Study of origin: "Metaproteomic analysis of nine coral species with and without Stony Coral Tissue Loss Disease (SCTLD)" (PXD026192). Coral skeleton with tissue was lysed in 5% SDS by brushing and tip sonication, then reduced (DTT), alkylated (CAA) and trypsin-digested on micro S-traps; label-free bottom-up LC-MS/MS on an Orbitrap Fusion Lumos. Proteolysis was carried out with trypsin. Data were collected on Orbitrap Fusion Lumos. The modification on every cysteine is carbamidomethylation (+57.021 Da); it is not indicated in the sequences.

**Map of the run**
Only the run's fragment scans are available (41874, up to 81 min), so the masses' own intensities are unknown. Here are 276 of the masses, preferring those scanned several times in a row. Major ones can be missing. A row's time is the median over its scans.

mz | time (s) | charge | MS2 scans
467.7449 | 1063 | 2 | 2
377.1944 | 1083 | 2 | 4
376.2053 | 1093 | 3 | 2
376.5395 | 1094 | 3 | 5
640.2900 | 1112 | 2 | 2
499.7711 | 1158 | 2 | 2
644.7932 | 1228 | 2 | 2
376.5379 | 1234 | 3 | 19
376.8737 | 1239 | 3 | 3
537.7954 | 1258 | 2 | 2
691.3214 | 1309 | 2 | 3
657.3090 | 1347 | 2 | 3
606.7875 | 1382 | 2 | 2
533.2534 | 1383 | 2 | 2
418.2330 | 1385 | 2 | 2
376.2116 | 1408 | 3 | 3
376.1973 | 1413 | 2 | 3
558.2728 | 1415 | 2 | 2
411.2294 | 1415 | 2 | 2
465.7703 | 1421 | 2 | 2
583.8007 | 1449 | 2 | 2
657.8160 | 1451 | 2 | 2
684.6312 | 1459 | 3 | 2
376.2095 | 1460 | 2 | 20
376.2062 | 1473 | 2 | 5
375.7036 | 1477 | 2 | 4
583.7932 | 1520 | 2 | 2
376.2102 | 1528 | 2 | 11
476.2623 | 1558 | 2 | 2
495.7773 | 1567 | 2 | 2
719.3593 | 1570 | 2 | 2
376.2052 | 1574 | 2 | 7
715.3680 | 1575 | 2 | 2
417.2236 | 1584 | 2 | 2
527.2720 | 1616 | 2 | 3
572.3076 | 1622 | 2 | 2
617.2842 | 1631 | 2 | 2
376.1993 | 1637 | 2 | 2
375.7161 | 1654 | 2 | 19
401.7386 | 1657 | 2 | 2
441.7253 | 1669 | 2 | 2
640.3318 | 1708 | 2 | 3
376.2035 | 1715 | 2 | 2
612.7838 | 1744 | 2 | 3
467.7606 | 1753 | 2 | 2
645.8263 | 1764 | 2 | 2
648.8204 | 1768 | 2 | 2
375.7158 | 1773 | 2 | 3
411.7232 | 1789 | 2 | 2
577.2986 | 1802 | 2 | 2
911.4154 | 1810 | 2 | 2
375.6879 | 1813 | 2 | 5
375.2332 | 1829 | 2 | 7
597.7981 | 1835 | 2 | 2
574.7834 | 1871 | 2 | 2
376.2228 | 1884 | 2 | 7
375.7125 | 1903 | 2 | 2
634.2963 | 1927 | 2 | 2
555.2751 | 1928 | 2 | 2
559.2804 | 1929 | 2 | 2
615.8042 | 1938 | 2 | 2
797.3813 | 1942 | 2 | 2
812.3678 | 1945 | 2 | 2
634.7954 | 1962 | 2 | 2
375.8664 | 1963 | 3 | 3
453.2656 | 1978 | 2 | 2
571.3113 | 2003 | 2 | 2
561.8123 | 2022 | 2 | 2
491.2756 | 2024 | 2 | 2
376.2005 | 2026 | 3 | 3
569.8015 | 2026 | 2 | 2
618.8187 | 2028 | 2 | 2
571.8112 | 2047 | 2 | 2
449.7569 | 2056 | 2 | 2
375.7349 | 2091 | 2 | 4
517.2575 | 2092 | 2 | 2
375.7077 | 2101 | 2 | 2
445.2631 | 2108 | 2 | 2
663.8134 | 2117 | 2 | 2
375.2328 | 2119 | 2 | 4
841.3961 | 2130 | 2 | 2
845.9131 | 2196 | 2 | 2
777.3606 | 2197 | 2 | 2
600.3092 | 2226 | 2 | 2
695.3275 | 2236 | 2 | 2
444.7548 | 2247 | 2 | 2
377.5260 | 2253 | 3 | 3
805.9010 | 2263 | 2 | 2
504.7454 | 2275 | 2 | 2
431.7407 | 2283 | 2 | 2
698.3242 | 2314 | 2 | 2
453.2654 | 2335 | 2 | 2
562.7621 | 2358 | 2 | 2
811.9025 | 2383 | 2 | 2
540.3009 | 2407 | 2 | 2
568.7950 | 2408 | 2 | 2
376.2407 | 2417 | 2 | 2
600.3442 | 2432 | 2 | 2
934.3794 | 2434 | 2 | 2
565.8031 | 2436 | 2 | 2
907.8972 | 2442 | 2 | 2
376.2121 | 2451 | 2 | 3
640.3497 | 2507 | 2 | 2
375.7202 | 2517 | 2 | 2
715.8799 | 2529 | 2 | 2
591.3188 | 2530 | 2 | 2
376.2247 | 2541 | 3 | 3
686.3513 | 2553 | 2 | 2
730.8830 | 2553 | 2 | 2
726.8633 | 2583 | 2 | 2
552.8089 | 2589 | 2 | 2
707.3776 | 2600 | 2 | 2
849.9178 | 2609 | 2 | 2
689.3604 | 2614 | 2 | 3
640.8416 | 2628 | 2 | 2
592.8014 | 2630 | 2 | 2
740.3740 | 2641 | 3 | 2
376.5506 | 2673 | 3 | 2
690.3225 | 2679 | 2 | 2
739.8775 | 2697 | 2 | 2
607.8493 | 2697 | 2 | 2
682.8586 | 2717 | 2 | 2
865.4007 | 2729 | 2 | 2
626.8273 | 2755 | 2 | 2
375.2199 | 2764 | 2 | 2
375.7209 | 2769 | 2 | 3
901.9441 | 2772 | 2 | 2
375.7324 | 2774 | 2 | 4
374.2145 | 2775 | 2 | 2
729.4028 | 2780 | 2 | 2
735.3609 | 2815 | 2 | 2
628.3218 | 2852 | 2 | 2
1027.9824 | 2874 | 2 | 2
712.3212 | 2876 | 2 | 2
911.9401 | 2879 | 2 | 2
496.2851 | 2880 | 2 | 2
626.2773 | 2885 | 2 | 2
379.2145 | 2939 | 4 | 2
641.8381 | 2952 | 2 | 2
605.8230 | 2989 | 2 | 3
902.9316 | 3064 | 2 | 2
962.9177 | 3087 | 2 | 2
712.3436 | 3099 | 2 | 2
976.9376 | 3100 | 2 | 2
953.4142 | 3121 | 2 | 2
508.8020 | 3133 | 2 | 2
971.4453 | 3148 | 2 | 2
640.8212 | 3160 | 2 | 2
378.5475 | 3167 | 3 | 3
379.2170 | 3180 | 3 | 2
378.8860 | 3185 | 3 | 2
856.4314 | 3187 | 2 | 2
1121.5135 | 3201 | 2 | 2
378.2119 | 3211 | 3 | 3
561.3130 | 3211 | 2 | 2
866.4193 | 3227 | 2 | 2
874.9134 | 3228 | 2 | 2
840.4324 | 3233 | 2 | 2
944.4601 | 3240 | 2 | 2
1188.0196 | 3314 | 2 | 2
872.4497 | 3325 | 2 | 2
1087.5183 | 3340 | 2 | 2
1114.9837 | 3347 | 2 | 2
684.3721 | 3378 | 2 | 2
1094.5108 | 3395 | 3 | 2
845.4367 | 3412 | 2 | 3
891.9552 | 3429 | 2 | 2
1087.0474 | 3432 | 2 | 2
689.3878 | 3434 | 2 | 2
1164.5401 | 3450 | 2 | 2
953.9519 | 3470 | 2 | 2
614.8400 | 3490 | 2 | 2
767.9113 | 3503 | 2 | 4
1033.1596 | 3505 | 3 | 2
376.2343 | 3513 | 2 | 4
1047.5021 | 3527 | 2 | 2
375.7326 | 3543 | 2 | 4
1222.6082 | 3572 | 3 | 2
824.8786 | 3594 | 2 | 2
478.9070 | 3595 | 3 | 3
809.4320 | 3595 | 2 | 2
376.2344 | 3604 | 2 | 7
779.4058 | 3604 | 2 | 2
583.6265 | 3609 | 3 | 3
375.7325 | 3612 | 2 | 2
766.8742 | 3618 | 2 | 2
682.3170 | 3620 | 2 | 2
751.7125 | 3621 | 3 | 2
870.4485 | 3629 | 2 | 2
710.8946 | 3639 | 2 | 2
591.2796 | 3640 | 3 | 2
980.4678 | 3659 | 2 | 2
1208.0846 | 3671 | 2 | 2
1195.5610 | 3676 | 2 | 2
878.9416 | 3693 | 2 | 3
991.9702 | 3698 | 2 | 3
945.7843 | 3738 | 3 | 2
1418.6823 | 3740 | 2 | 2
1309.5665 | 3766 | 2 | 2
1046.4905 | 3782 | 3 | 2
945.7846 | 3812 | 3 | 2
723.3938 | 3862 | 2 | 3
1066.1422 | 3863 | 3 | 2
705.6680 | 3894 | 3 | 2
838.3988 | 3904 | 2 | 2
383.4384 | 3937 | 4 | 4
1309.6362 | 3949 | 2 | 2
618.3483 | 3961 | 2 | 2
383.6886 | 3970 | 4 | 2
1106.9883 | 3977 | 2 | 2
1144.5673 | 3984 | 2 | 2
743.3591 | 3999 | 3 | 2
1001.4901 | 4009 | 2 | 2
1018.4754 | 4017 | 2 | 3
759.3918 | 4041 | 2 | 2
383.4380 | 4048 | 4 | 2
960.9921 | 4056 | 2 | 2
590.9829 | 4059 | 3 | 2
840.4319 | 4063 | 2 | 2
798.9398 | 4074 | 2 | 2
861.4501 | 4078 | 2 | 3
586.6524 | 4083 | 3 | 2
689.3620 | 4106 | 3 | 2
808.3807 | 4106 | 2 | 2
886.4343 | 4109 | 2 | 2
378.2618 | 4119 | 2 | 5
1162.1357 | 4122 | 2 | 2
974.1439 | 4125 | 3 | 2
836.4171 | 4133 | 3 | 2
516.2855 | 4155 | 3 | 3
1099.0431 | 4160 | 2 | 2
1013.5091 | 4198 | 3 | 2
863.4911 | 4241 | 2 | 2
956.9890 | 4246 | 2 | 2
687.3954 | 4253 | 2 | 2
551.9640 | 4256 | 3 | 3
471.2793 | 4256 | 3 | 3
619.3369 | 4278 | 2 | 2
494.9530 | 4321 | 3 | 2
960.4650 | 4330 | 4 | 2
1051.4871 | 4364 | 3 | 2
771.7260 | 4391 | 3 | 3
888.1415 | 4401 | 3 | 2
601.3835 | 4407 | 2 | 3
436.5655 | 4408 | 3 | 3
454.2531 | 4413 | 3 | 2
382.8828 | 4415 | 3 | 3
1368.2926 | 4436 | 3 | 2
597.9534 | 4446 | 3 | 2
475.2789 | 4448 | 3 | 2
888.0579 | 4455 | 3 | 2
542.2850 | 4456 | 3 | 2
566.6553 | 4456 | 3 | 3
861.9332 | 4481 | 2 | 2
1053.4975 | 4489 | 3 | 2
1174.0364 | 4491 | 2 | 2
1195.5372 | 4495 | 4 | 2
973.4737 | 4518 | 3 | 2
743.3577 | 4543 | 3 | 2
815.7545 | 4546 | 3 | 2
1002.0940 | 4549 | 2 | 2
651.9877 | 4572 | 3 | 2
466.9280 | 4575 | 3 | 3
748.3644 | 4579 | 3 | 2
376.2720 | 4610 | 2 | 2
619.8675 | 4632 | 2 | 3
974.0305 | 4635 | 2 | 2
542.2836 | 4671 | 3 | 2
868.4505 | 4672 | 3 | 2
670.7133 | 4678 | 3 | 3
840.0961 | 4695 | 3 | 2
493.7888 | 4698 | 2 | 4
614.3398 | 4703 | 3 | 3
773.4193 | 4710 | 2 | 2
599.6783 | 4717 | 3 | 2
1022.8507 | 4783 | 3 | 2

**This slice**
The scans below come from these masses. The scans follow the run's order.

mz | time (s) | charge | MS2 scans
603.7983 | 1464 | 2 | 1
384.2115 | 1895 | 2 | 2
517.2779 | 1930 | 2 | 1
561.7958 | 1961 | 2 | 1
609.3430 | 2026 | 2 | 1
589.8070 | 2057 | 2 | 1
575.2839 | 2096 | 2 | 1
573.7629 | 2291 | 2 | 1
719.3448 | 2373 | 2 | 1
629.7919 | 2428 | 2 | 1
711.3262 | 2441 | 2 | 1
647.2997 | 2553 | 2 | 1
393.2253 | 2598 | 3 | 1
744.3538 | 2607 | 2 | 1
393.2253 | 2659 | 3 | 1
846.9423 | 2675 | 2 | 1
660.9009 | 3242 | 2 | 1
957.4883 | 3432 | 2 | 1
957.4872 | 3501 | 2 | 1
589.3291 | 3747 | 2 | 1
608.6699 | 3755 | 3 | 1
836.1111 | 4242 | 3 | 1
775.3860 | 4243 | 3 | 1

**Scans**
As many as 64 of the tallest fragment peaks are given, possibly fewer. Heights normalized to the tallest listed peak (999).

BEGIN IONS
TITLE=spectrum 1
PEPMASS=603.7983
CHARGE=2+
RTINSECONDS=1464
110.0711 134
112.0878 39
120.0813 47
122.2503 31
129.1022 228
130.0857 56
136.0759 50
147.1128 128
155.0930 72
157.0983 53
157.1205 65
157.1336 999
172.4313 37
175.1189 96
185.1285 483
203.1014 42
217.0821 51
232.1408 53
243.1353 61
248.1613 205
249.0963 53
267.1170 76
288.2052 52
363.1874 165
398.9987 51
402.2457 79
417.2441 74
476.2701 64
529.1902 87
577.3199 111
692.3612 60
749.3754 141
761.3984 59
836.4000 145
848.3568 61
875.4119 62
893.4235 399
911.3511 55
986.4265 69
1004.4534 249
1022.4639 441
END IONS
Candidate peptides: no reliable match

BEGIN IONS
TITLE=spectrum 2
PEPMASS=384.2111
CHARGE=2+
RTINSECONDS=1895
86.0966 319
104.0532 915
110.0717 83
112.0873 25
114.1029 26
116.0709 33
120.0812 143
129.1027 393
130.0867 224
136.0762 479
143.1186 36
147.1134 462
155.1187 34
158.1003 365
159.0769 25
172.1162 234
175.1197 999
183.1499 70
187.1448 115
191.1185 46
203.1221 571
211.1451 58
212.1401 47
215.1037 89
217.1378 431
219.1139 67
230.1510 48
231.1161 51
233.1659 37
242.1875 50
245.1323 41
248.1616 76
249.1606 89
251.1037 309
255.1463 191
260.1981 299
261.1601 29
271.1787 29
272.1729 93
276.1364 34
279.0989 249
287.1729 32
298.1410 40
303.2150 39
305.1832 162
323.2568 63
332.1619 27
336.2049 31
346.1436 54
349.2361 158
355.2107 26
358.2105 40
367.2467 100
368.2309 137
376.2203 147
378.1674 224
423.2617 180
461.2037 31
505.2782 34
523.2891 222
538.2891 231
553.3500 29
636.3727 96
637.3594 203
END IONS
Candidate peptides:
1. MLFAGTK - 99%
Matched peaks:
- y1, 147.1134
- y2, 248.1616
- y3, 305.1832
- y4, 376.2203
- y5, 523.2891
- y6, 636.3727
- b2, 245.1323
- y1-H2O, 129.1027
- y1-NH3, 130.0867
- y2-H2O, 230.1510
- y3-H2O, 287.1729
- y4-H2O, 358.2105
- y5-H2O, 505.2782
- a2, 217.1378
- internal-FAG, 276.1364
- L/I immonium, 86.0966
- M immonium, 104.0532
- F immonium, 120.0812

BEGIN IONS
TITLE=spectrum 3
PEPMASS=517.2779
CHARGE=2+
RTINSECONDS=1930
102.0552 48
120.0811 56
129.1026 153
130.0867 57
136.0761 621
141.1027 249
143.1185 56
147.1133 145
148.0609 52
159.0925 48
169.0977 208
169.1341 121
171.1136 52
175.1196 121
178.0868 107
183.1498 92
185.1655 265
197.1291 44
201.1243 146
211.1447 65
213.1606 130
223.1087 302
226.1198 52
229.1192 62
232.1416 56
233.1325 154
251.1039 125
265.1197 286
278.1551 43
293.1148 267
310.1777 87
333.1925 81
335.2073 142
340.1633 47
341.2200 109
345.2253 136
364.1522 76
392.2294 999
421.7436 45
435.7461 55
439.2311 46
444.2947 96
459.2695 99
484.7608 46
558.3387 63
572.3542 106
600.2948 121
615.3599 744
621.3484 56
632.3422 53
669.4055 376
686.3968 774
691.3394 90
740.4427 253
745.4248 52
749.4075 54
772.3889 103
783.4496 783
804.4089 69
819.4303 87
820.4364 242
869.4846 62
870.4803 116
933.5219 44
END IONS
Candidate peptides:
1. YSPAGNVIGR - 99%
Matched peaks:
- y1, 175.1196
- y2, 232.1416
- y3, 345.2253
- y4, 444.2947
- y5, 558.3387
- y6, 615.3599
- y7, 686.3968
- y8, 783.4496
- y8++, 392.2294
- y9, 870.4803
- y9++, 435.7461
- b2, 251.1039
- a2, 223.1087
- internal-PA-CO, 141.1027
- internal-IG-CO, 143.1185
- internal-PA, 169.0977
- internal-IG, 171.1136
- internal-VI-CO, 185.1655
- internal-VI, 213.1606
- internal-PAG, 226.1198
- internal-PAGN, 340.1633
- internal-PAGNV, 439.2311
- Y immonium, 136.0761

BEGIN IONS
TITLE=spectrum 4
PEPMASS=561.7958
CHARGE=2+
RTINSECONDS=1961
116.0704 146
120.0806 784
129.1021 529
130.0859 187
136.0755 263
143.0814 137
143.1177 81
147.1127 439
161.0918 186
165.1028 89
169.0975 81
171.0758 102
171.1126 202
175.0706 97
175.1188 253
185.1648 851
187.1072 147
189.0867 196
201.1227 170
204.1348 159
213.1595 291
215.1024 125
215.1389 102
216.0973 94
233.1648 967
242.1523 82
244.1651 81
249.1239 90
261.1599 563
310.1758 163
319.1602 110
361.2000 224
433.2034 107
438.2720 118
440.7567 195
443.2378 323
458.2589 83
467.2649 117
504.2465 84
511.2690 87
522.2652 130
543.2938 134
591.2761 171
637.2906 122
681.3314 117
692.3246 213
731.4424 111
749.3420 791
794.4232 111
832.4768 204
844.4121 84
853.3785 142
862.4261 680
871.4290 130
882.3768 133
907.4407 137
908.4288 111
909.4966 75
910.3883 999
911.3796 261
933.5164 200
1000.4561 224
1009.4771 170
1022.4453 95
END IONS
Candidate peptides:
1. LFIGTSANDGK - 99%
Matched peaks:
- y1, 147.1127
- y2, 204.1348
- y3, 319.1602
- y4, 433.2034
- y5, 504.2465
- y6, 591.2761
- y7, 692.3246
- y8, 749.3420
- y9, 862.4261
- b2, 261.1599
- y1-H2O, 129.1021
- y1-NH3, 130.0859
- y2-NH3, 187.1072
- y9-H2O, 844.4121
- a2, 233.1648
- F immonium, 120.0806

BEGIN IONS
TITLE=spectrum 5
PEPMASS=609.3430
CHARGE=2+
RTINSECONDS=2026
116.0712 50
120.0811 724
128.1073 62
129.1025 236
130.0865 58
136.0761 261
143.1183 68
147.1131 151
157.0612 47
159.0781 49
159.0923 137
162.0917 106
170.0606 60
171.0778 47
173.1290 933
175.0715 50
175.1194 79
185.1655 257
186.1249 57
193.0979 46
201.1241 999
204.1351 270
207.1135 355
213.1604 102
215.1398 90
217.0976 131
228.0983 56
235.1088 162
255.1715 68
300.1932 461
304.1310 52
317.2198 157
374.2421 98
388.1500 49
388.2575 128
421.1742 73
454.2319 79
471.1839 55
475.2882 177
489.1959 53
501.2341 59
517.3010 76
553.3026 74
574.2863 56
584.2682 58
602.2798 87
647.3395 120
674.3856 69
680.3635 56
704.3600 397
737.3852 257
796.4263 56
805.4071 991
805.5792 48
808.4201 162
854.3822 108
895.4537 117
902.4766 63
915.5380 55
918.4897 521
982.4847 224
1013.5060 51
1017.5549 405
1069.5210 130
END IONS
Candidate peptides:
1. TVVITGGN(deam)TGIGK - 98%
Matched peaks:
- y1, 147.1131
- y2, 204.1351
- y3, 317.2198
- y4, 374.2421
- y5, 475.2882
- y7, 647.3395
- y8, 704.3600
- y9, 805.4071
- y10, 918.4897
- y11, 1017.5549
- b2, 201.1241
- b3, 300.1932
- y1-H2O, 129.1025
- y1-NH3, 130.0865
- y2-H2O, 186.1249
- a2, 173.1290
- internal-TG, 159.0781
- internal-VI-CO, 185.1655
- internal-VI, 213.1604
- internal-IT, 215.1398

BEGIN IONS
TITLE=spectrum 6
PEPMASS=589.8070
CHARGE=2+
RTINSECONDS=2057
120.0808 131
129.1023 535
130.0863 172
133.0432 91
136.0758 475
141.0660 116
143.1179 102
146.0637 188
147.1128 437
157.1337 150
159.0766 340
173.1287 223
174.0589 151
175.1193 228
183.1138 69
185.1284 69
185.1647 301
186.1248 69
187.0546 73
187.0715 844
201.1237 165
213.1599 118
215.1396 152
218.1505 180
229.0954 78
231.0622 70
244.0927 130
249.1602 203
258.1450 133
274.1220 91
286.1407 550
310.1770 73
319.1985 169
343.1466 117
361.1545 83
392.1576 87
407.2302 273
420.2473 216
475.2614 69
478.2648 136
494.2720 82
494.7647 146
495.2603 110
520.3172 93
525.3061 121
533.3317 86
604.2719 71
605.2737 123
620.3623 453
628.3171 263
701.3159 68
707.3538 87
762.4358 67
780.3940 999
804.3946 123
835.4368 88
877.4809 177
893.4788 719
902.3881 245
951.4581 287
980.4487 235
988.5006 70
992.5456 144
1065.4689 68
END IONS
Candidate peptides:
1. GEVLCSITTAK - 90%
Matched peaks:
- y1, 147.1128
- y2, 218.1505
- y3, 319.1985
- y4, 420.2473
- y5, 533.3317
- y6, 620.3623
- y7, 780.3940
- y8, 893.4788
- y9, 992.5456
- b2, 187.0715
- b3, 286.1407
- y1-H2O, 129.1023
- y1-NH3, 130.0863
- y2-NH3, 201.1237
- a2, 159.0766
- a3, 258.1450
- internal-VL-CO, 185.1647
- internal-VL, 213.1599
- internal-IT, 215.1396
- internal-LC, 274.1220
- internal-LCS-H2O, 343.1466
- internal-LCS, 361.1545
- C(cam) immonium, 133.0432

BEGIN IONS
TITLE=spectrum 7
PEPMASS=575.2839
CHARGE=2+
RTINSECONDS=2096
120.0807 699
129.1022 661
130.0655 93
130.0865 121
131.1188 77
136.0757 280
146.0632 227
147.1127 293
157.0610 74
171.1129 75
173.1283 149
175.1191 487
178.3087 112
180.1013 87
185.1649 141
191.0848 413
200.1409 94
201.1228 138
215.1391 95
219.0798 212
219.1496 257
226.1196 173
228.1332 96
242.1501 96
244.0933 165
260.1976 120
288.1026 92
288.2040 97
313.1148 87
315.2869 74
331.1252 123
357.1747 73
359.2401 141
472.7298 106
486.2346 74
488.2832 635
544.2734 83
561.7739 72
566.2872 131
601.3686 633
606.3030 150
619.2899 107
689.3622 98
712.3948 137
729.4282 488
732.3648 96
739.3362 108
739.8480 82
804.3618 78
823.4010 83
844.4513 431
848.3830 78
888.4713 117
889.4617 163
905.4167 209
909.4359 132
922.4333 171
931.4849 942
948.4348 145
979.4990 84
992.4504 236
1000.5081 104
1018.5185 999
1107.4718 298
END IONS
Candidate peptides:
1. MSSDQIEALR - 99%
Matched peaks:
- y1, 175.1191
- y2, 288.2040
- y3, 359.2401
- y4, 488.2832
- y5, 601.3686
- y6, 729.4282
- y7, 844.4513
- y8, 931.4849
- y9, 1018.5185
- b2, 219.0798
- y6-NH3, 712.3948
- y9-H2O, 1000.5081
- b3-H2O, 288.1026
- a2, 191.0848
- internal-QI, 242.1501
- internal-DQ, 244.0933
- internal-SDQ-H2O, 313.1148
- internal-SDQ, 331.1252
- internal-DQI, 357.1747

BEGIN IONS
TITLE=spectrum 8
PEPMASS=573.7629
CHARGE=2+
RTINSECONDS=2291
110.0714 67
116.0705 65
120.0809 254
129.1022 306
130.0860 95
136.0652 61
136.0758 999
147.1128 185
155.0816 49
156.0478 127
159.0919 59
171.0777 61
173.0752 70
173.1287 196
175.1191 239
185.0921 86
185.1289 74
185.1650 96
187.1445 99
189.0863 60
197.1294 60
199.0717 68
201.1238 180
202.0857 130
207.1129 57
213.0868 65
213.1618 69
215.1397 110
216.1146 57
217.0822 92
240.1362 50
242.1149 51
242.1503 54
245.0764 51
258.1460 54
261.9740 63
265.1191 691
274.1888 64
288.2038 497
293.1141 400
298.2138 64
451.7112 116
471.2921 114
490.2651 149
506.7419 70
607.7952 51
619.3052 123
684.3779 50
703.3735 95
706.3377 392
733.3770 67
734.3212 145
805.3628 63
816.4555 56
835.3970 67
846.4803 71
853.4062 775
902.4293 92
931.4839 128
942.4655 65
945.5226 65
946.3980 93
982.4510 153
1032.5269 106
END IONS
Candidate peptides:
1. YEFSESDLR with an M+1 precursor - 99%
Matched peaks:
- y1, 175.1191
- y2, 288.2038
- y4, 490.2651
- y5, 619.3052
- y6, 706.3377
- y7, 853.4062
- y8, 982.4510
- b2, 293.1141
- y7-H2O, 835.3970
- a2, 265.1191
- internal-SE-CO, 189.0863
- internal-SE-H2O, 199.0717
- internal-SE, 217.0822
- F immonium, 120.0809
- Y immonium, 136.0758

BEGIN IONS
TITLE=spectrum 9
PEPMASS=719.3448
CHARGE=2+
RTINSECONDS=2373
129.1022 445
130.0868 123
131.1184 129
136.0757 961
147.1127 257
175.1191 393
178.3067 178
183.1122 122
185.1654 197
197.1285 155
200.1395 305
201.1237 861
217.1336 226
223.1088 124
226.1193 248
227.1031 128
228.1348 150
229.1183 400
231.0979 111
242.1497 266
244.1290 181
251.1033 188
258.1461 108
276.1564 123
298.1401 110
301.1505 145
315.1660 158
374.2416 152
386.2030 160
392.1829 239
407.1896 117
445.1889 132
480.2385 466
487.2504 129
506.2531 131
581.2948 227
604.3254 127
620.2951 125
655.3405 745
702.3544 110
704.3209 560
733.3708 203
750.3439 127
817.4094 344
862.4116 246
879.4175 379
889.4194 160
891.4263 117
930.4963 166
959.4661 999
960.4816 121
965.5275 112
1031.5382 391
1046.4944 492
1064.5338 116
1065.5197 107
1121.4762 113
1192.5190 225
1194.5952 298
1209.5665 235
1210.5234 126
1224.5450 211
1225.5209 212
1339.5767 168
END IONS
Candidate peptides:
1. DLYSPEETENLK - 99%
Matched peaks:
- y1, 147.1127
- y3, 374.2416
- y5, 604.3254
- y6, 733.3708
- y7, 862.4116
- y8, 959.4661
- y8++, 480.2385
- y9, 1046.4944
- y10, 1209.5665
- b2, 229.1183
- b3, 392.1829
- y1-H2O, 129.1022
- y1-NH3, 130.0868
- y10-NH3, 1192.5190
- a2, 201.1237
- Y immonium, 136.0757

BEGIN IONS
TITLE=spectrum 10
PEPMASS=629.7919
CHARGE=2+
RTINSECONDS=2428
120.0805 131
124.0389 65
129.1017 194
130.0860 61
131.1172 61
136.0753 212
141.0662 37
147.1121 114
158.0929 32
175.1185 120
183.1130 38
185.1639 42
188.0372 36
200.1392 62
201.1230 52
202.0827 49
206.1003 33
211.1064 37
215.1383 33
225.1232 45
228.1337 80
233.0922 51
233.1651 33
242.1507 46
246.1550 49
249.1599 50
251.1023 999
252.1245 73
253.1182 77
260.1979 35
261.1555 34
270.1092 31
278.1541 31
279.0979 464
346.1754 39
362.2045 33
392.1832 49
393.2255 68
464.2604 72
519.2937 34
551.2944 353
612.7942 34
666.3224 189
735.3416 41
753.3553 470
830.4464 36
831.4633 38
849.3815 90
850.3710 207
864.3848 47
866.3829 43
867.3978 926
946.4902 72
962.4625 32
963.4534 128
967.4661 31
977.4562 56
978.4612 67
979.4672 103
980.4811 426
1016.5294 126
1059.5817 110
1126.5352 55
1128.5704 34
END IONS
Candidate peptides:
1. DYLNSDSAFAR - 99%
Matched peaks:
- y1, 175.1185
- y2, 246.1550
- y3, 393.2255
- y4, 464.2604
- y5, 551.2944
- y6, 666.3224
- y7, 753.3553
- y8, 867.3978
- y9, 980.4811
- b2, 279.0979
- b3, 392.1832
- y1-NH3, 158.0929
- y7-H2O, 735.3416
- y8-H2O, 849.3815
- y8-NH3, 850.3710
- y9-H2O, 962.4625
- y9-NH3, 963.4534
- a2, 251.1023
- internal-LN-CO, 200.1392
- internal-NS, 202.0827
- internal-LN, 228.1337
- F immonium, 120.0805
- Y immonium, 136.0753

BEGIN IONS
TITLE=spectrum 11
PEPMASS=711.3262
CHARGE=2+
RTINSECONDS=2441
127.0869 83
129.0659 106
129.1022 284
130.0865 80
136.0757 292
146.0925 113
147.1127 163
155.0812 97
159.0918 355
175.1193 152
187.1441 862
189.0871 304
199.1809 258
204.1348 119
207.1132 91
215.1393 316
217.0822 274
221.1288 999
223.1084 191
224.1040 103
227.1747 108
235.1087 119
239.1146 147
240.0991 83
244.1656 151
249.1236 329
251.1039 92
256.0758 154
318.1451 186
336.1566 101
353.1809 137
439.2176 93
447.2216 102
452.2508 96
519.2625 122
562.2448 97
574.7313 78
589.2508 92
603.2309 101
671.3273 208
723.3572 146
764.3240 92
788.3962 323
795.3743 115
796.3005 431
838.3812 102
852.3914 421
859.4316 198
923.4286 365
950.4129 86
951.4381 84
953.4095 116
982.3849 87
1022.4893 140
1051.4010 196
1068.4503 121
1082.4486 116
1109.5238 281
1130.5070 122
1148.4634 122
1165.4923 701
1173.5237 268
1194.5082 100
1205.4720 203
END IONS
Candidate peptides:
1. TFSYAGFEM(ox)QPK - 99%
Matched peaks:
- y1, 147.1127
- y2, 244.1656
- y4, 519.2625
- y6, 795.3743
- y7, 852.3914
- y8, 923.4286
- y10, 1173.5237
- b2, 249.1236
- b3, 336.1566
- y1-H2O, 129.1022
- y1-NH3, 130.0865
- y7-CH4SO, 788.3962
- y8-CH4SO, 859.4316
- y9-CH4SO, 1022.4893
- y10-CH4SO, 1109.5238
- b3-H2O, 318.1451
- a2, 221.1288
- Y immonium, 136.0757

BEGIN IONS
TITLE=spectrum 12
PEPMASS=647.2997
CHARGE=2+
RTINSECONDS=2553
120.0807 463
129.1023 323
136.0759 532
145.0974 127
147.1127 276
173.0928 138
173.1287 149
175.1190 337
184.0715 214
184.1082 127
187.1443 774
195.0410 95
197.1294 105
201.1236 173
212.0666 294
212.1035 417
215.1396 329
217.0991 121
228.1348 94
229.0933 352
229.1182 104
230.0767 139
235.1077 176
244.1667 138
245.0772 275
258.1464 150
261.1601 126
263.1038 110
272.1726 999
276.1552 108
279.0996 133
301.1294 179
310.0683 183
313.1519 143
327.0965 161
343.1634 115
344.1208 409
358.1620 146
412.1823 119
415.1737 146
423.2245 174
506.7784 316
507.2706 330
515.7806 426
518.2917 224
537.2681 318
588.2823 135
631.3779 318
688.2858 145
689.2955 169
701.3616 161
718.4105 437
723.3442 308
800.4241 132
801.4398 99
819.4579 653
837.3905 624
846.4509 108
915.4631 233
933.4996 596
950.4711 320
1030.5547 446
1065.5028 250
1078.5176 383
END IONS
Candidate peptides:
1. NNDINWNFEK - 99%
Matched peaks:
- y1, 147.1127
- y2, 276.1552
- y3, 423.2245
- y4, 537.2681
- y5, 723.3442
- y6, 837.3905
- y7, 950.4711
- y8, 1065.5028
- b2, 229.0933
- b3, 344.1208
- y1-H2O, 129.1023
- y2-H2O, 258.1464
- b2-NH3, 212.0666
- b3-NH3, 327.0965
- internal-NDI, 343.1634
- internal-NWN, 415.1737
- F immonium, 120.0807

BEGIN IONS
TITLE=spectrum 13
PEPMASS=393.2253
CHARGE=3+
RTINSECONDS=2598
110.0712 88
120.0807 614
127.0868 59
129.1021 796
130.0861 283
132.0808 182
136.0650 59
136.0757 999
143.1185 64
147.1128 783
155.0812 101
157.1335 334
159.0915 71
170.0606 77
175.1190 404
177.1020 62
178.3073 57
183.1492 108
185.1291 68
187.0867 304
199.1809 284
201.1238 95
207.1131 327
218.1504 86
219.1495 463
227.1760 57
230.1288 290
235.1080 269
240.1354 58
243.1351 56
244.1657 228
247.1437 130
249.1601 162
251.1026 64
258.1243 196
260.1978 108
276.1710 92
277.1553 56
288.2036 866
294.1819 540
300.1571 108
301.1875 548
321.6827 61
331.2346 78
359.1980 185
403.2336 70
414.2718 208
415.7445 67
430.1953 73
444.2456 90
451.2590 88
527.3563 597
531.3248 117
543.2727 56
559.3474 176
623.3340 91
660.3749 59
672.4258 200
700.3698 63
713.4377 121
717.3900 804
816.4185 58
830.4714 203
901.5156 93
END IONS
Candidate peptides:
1. IYAIGEKDLR - 99%
Matched peaks:
- y1, 175.1190
- y2, 288.2036
- y3, 403.2336
- y4, 531.3248
- y5, 660.3749
- y6, 717.3900
- y6++, 359.1980
- y7, 830.4714
- y7++, 415.7445
- y8, 901.5156
- y8++, 451.2590
- b2, 277.1553
- y5-H2O++, 321.6827
- y6-NH3, 700.3698
- a2, 249.1601
- internal-IGE, 300.1571
- internal-GEKD, 430.1953
- Y immonium, 136.0757

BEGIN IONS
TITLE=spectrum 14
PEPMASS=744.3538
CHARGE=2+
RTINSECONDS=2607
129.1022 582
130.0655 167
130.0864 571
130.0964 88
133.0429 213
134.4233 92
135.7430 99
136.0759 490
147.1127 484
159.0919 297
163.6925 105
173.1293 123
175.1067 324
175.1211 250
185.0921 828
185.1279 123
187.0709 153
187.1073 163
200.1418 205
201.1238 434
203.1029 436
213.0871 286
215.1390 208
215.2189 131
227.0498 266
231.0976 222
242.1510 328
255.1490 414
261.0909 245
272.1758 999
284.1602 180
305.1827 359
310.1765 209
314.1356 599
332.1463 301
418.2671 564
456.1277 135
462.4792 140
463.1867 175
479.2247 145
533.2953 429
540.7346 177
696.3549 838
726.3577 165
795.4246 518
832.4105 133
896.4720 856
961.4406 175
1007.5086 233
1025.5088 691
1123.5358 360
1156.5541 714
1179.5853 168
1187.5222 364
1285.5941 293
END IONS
Candidate peptides:
1. TTEMETVYDLGTK - 99%
Matched peaks:
- y1, 147.1127
- y3, 305.1827
- y4, 418.2671
- y5, 533.2953
- y6, 696.3549
- y7, 795.4246
- y8, 896.4720
- y9, 1025.5088
- y10, 1156.5541
- y11, 1285.5941
- b2, 203.1029
- b3, 332.1463
- b4, 463.1867
- y1-H2O, 129.1022
- y1-NH3, 130.0864
- y9-H2O, 1007.5086
- b2-H2O, 185.0921
- b3-H2O, 314.1356
- a2, 175.1067
- internal-TV-CO, 173.1293
- internal-TV, 201.1238
- internal-TE-H2O, 213.0871
- internal-TE, 231.0976
- internal-EM, 261.0909
- Y immonium, 136.0759

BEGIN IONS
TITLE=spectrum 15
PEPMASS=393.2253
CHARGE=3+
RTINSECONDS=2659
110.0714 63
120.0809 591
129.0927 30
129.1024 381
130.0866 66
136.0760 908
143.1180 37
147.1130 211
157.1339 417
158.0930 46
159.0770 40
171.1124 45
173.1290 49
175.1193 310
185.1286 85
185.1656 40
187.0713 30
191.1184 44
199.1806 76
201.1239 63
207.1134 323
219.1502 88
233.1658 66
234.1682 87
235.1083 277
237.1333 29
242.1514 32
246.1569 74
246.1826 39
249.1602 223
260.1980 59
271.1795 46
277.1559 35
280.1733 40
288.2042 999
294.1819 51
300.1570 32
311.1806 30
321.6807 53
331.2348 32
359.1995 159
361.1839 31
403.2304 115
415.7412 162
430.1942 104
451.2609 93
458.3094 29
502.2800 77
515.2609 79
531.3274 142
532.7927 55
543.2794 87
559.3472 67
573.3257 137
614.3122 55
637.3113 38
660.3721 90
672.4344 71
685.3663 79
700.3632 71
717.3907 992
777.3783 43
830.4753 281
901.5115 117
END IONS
Same precursor as scan 13. The peaks in common include scan 13's y4, y5, y6, y6++, y7, y7++, y8 and y8++.
Candidate peptides:
1. IYAIGEKDLR - 99%
Matched peaks:
- y1, 175.1193
- y2, 288.2042
- y3, 403.2304
- y4, 531.3274
- y5, 660.3721
- y6, 717.3907
- y6++, 359.1995
- y7, 830.4753
- y7++, 415.7412
- y8, 901.5115
- y8++, 451.2609
- y9++, 532.7927
- b2, 277.1559
- b9++, 502.2800
- y1-NH3, 158.0930
- y2-NH3, 271.1795
- y5-H2O++, 321.6807
- y6-NH3, 700.3632
- a2, 249.1602
- internal-IG-CO, 143.1180
- internal-AI-CO, 157.1339
- internal-GE-CO, 159.0770
- internal-IG, 171.1124
- internal-AI, 185.1286
- internal-GE, 187.0713
- internal-YA-CO, 207.1134
- internal-YA, 235.1083
- internal-AIG, 242.1514
- internal-IGE, 300.1570
- internal-GEKD, 430.1942
- Y immonium, 136.0760

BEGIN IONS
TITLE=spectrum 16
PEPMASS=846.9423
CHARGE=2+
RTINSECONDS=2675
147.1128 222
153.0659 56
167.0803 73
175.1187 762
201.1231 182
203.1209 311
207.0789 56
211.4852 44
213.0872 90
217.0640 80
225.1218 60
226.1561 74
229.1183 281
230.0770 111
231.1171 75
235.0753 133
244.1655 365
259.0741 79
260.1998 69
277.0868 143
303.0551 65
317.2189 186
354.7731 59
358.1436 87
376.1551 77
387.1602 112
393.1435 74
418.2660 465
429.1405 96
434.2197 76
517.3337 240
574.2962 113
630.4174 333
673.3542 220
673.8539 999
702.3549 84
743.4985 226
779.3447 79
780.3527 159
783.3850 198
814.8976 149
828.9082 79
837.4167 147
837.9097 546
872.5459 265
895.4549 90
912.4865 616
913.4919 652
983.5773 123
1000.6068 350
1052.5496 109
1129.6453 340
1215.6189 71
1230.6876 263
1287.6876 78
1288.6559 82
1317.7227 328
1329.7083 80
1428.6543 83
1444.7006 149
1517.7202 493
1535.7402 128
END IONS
Candidate peptides:
1. VEM(ox)STEQEILVTGIK - 99%
Matched peaks:
- y1, 147.1128
- y2, 260.1998
- y3, 317.2189
- y4, 418.2660
- y5, 517.3337
- y6, 630.4174
- y7, 743.4985
- y8, 872.5459
- y9, 1000.6068
- y10, 1129.6453
- y11, 1230.6876
- y12, 1317.7227
- b2, 229.1183
- b3, 376.1551
- y9-NH3, 983.5773
- b3-H2O, 358.1436
- a2, 201.1231

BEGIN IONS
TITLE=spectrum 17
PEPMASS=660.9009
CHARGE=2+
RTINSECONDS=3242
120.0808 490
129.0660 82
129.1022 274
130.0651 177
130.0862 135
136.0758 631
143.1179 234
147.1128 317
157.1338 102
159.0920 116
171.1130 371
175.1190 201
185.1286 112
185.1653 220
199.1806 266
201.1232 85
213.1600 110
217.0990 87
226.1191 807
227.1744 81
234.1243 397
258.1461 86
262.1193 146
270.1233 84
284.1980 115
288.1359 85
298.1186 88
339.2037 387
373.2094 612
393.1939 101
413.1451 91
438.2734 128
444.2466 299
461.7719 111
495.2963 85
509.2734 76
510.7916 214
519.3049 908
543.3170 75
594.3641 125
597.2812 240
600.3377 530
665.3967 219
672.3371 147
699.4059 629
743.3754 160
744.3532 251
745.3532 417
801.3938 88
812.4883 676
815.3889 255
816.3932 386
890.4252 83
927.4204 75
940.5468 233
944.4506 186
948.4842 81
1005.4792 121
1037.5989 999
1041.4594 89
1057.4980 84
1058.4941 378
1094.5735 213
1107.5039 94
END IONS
Candidate peptides:
1. GLLPQIVGVAPEK - 99%
Matched peaks:
- y1, 147.1128
- y3, 373.2094
- y4, 444.2466
- y5, 543.3170
- y6, 600.3377
- y7, 699.4059
- y8, 812.4883
- y9, 940.5468
- y10, 1037.5989
- y10++, 519.3049
- b2, 171.1130
- b3, 284.1980
- y1-H2O, 129.1022
- y1-NH3, 130.0862
- y2-H2O, 258.1461
- y9-H2O++, 461.7719
- y10-NH3++, 510.7916
- a2, 143.1179
- internal-IV-CO, 185.1653
- internal-LL-CO, 199.1806
- internal-IV, 213.1600
- internal-PQ, 226.1191
- internal-LL, 227.1744
- internal-LPQ, 339.2037
- internal-PQIV, 438.2734
- internal-PQIVG, 495.2963
- internal-PQIVGV, 594.3641

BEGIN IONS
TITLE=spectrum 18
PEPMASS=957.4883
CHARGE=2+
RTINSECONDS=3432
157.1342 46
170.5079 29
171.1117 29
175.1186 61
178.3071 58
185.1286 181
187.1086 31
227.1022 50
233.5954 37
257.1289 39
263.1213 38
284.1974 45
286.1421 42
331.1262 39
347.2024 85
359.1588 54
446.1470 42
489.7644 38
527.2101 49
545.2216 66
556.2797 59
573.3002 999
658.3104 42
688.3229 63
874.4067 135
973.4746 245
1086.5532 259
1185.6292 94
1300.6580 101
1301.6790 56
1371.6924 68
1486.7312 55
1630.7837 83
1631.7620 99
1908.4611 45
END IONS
Candidate peptides: unknown

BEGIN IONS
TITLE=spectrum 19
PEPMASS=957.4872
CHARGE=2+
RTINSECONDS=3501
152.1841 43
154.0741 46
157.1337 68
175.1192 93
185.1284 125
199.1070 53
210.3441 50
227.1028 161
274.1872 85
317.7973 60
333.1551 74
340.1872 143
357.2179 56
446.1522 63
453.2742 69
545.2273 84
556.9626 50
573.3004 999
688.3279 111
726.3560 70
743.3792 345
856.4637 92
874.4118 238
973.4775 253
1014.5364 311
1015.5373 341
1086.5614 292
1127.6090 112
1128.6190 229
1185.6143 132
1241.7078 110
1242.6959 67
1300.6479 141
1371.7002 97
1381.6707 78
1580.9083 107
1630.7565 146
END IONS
Candidate peptides: no reliable match

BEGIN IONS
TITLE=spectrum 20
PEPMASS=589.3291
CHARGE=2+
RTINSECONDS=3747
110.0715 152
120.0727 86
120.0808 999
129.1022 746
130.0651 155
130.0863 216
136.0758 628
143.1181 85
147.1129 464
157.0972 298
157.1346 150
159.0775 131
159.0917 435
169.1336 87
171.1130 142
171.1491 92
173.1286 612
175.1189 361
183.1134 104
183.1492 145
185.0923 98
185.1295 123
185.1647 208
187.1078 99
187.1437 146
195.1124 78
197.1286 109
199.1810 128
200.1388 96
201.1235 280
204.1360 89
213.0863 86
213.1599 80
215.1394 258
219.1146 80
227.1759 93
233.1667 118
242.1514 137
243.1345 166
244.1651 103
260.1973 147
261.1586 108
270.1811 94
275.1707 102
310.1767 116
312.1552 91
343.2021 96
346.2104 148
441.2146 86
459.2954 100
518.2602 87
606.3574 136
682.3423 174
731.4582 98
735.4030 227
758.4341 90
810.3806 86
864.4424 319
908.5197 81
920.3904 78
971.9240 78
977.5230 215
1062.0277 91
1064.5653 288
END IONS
Candidate peptides:
1. LSLEEFIAGAK - 99%
Matched peaks:
- y1, 147.1129
- y3, 275.1707
- y4, 346.2104
- y5, 459.2954
- y6, 606.3574
- y7, 735.4030
- y8, 864.4424
- y9, 977.5230
- y10, 1064.5653
- b2, 201.1235
- y1-H2O, 129.1022
- y1-NH3, 130.0863
- y2-H2O, 200.1388
- b2-H2O, 183.1134
- a2, 173.1286
- internal-IAG, 242.1514
- F immonium, 120.0808

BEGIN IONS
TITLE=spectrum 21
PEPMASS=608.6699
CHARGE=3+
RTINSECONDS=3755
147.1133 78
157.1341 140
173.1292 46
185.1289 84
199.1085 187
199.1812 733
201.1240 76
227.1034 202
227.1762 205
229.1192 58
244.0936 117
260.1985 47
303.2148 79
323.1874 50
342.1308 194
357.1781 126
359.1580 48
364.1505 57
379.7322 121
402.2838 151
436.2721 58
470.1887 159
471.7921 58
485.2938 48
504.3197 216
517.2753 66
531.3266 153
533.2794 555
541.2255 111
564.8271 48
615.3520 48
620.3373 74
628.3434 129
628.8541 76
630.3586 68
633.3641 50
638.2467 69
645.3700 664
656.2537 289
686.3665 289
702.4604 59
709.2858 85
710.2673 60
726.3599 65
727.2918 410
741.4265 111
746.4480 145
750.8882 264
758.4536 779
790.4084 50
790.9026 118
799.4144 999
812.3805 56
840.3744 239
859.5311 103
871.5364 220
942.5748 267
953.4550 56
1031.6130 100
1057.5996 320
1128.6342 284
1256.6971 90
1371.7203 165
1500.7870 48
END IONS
Candidate peptides:
1. LLPEDQANAILDEVRK - 99%
Matched peaks:
- y1, 147.1133
- y2, 303.2148
- y3, 402.2838
- y4, 531.3266
- y9, 1057.5996
- y10, 1128.6342
- y10++, 564.8271
- y11, 1256.6971
- y11++, 628.8541
- y12, 1371.7203
- y12++, 686.3665
- y13++, 750.8882
- y14++, 799.4144
- y14+++, 533.2794
- b2, 227.1762
- y5-H2O, 628.3434
- y6-H2O, 741.4265
- y11-NH3++, 620.3373
- y14-H2O++, 790.4084
- y14-NH3++, 790.9026
- a2, 199.1812
- internal-AI-CO, 157.1341
- internal-AI, 185.1289
- internal-PE-CO, 199.1085
- internal-LD-CO, 201.1240
- internal-PE, 227.1034
- internal-LD, 229.1192
- internal-DQ, 244.0936
- internal-PED, 342.1308
- internal-PEDQ, 470.1887
- internal-PEDQA, 541.2255

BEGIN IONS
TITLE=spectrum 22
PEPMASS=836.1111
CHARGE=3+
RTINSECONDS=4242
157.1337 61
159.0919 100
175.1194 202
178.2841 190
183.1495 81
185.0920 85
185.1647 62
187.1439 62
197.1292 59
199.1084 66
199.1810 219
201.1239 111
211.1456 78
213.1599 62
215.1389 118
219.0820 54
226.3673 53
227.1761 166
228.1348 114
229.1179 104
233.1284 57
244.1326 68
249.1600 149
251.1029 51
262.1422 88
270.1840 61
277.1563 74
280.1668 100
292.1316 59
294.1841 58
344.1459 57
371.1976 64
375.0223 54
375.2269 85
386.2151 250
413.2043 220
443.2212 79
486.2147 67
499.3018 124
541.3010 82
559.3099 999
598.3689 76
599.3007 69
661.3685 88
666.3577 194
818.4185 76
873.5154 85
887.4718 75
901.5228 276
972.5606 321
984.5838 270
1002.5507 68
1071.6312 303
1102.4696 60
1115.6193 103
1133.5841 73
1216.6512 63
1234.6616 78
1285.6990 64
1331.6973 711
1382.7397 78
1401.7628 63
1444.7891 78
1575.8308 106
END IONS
Candidate peptides:
1. ILYEGQNIMIPTMENLE(me)VTKR - 65%
2. ILYEGQNIMIPTMENLEVTK(me)R - 15%
Matched peaks for the leading candidate:
- y1, 175.1194
- y7, 873.5154
- y8, 1002.5507
- y9, 1133.5841
- y10, 1234.6616
- y11, 1331.6973
- y11++, 666.3577
- y12, 1444.7891
- y13, 1575.8308
- b2, 227.1761
- b7, 818.4185
- y10-H2O, 1216.6512
- a2, 199.1810

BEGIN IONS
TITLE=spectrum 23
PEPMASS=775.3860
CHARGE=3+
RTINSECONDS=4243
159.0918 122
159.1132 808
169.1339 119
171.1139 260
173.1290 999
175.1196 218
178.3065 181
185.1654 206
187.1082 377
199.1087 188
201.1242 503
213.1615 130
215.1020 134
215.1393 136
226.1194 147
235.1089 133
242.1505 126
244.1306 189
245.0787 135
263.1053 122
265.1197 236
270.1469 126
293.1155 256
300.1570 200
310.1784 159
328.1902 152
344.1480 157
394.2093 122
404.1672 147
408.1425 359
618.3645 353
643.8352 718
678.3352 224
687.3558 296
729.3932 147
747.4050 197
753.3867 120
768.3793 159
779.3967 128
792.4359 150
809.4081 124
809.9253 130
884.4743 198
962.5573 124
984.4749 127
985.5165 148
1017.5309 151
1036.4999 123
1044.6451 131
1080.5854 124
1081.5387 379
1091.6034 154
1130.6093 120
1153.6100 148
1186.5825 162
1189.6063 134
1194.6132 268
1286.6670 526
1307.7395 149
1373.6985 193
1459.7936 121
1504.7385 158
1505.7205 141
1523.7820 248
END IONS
Candidate peptides: not identified

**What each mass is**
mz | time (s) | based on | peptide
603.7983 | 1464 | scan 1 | unassigned
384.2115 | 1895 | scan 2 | MLFAGTK
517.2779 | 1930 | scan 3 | YSPAGNVIGR
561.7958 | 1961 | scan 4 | LFIGTSANDGK
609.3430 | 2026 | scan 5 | TVVITGGN(deam)TGIGK
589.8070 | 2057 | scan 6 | GEVLCSITTAK
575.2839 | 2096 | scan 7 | MSSDQIEALR
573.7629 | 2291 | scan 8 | YEFSESDLR with an M+1 precursor
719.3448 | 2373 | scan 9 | DLYSPEETENLK
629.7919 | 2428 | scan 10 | DYLNSDSAFAR
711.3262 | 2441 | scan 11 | TFSYAGFEM(ox)QPK
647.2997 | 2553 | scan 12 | NNDINWNFEK
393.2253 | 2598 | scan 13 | IYAIGEKDLR
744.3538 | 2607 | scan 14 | TTEMETVYDLGTK
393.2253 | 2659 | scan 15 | IYAIGEKDLR
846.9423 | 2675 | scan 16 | VEM(ox)STEQEILVTGIK
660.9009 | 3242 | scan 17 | GLLPQIVGVAPEK
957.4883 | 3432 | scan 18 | unassigned
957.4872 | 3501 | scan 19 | unassigned
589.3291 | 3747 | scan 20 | LSLEEFIAGAK
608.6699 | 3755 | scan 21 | LLPEDQANAILDEVRK
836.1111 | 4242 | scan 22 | ILYEGQNIMIPTMENLE(me)VTKR (uncertain)
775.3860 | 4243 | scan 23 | unassigned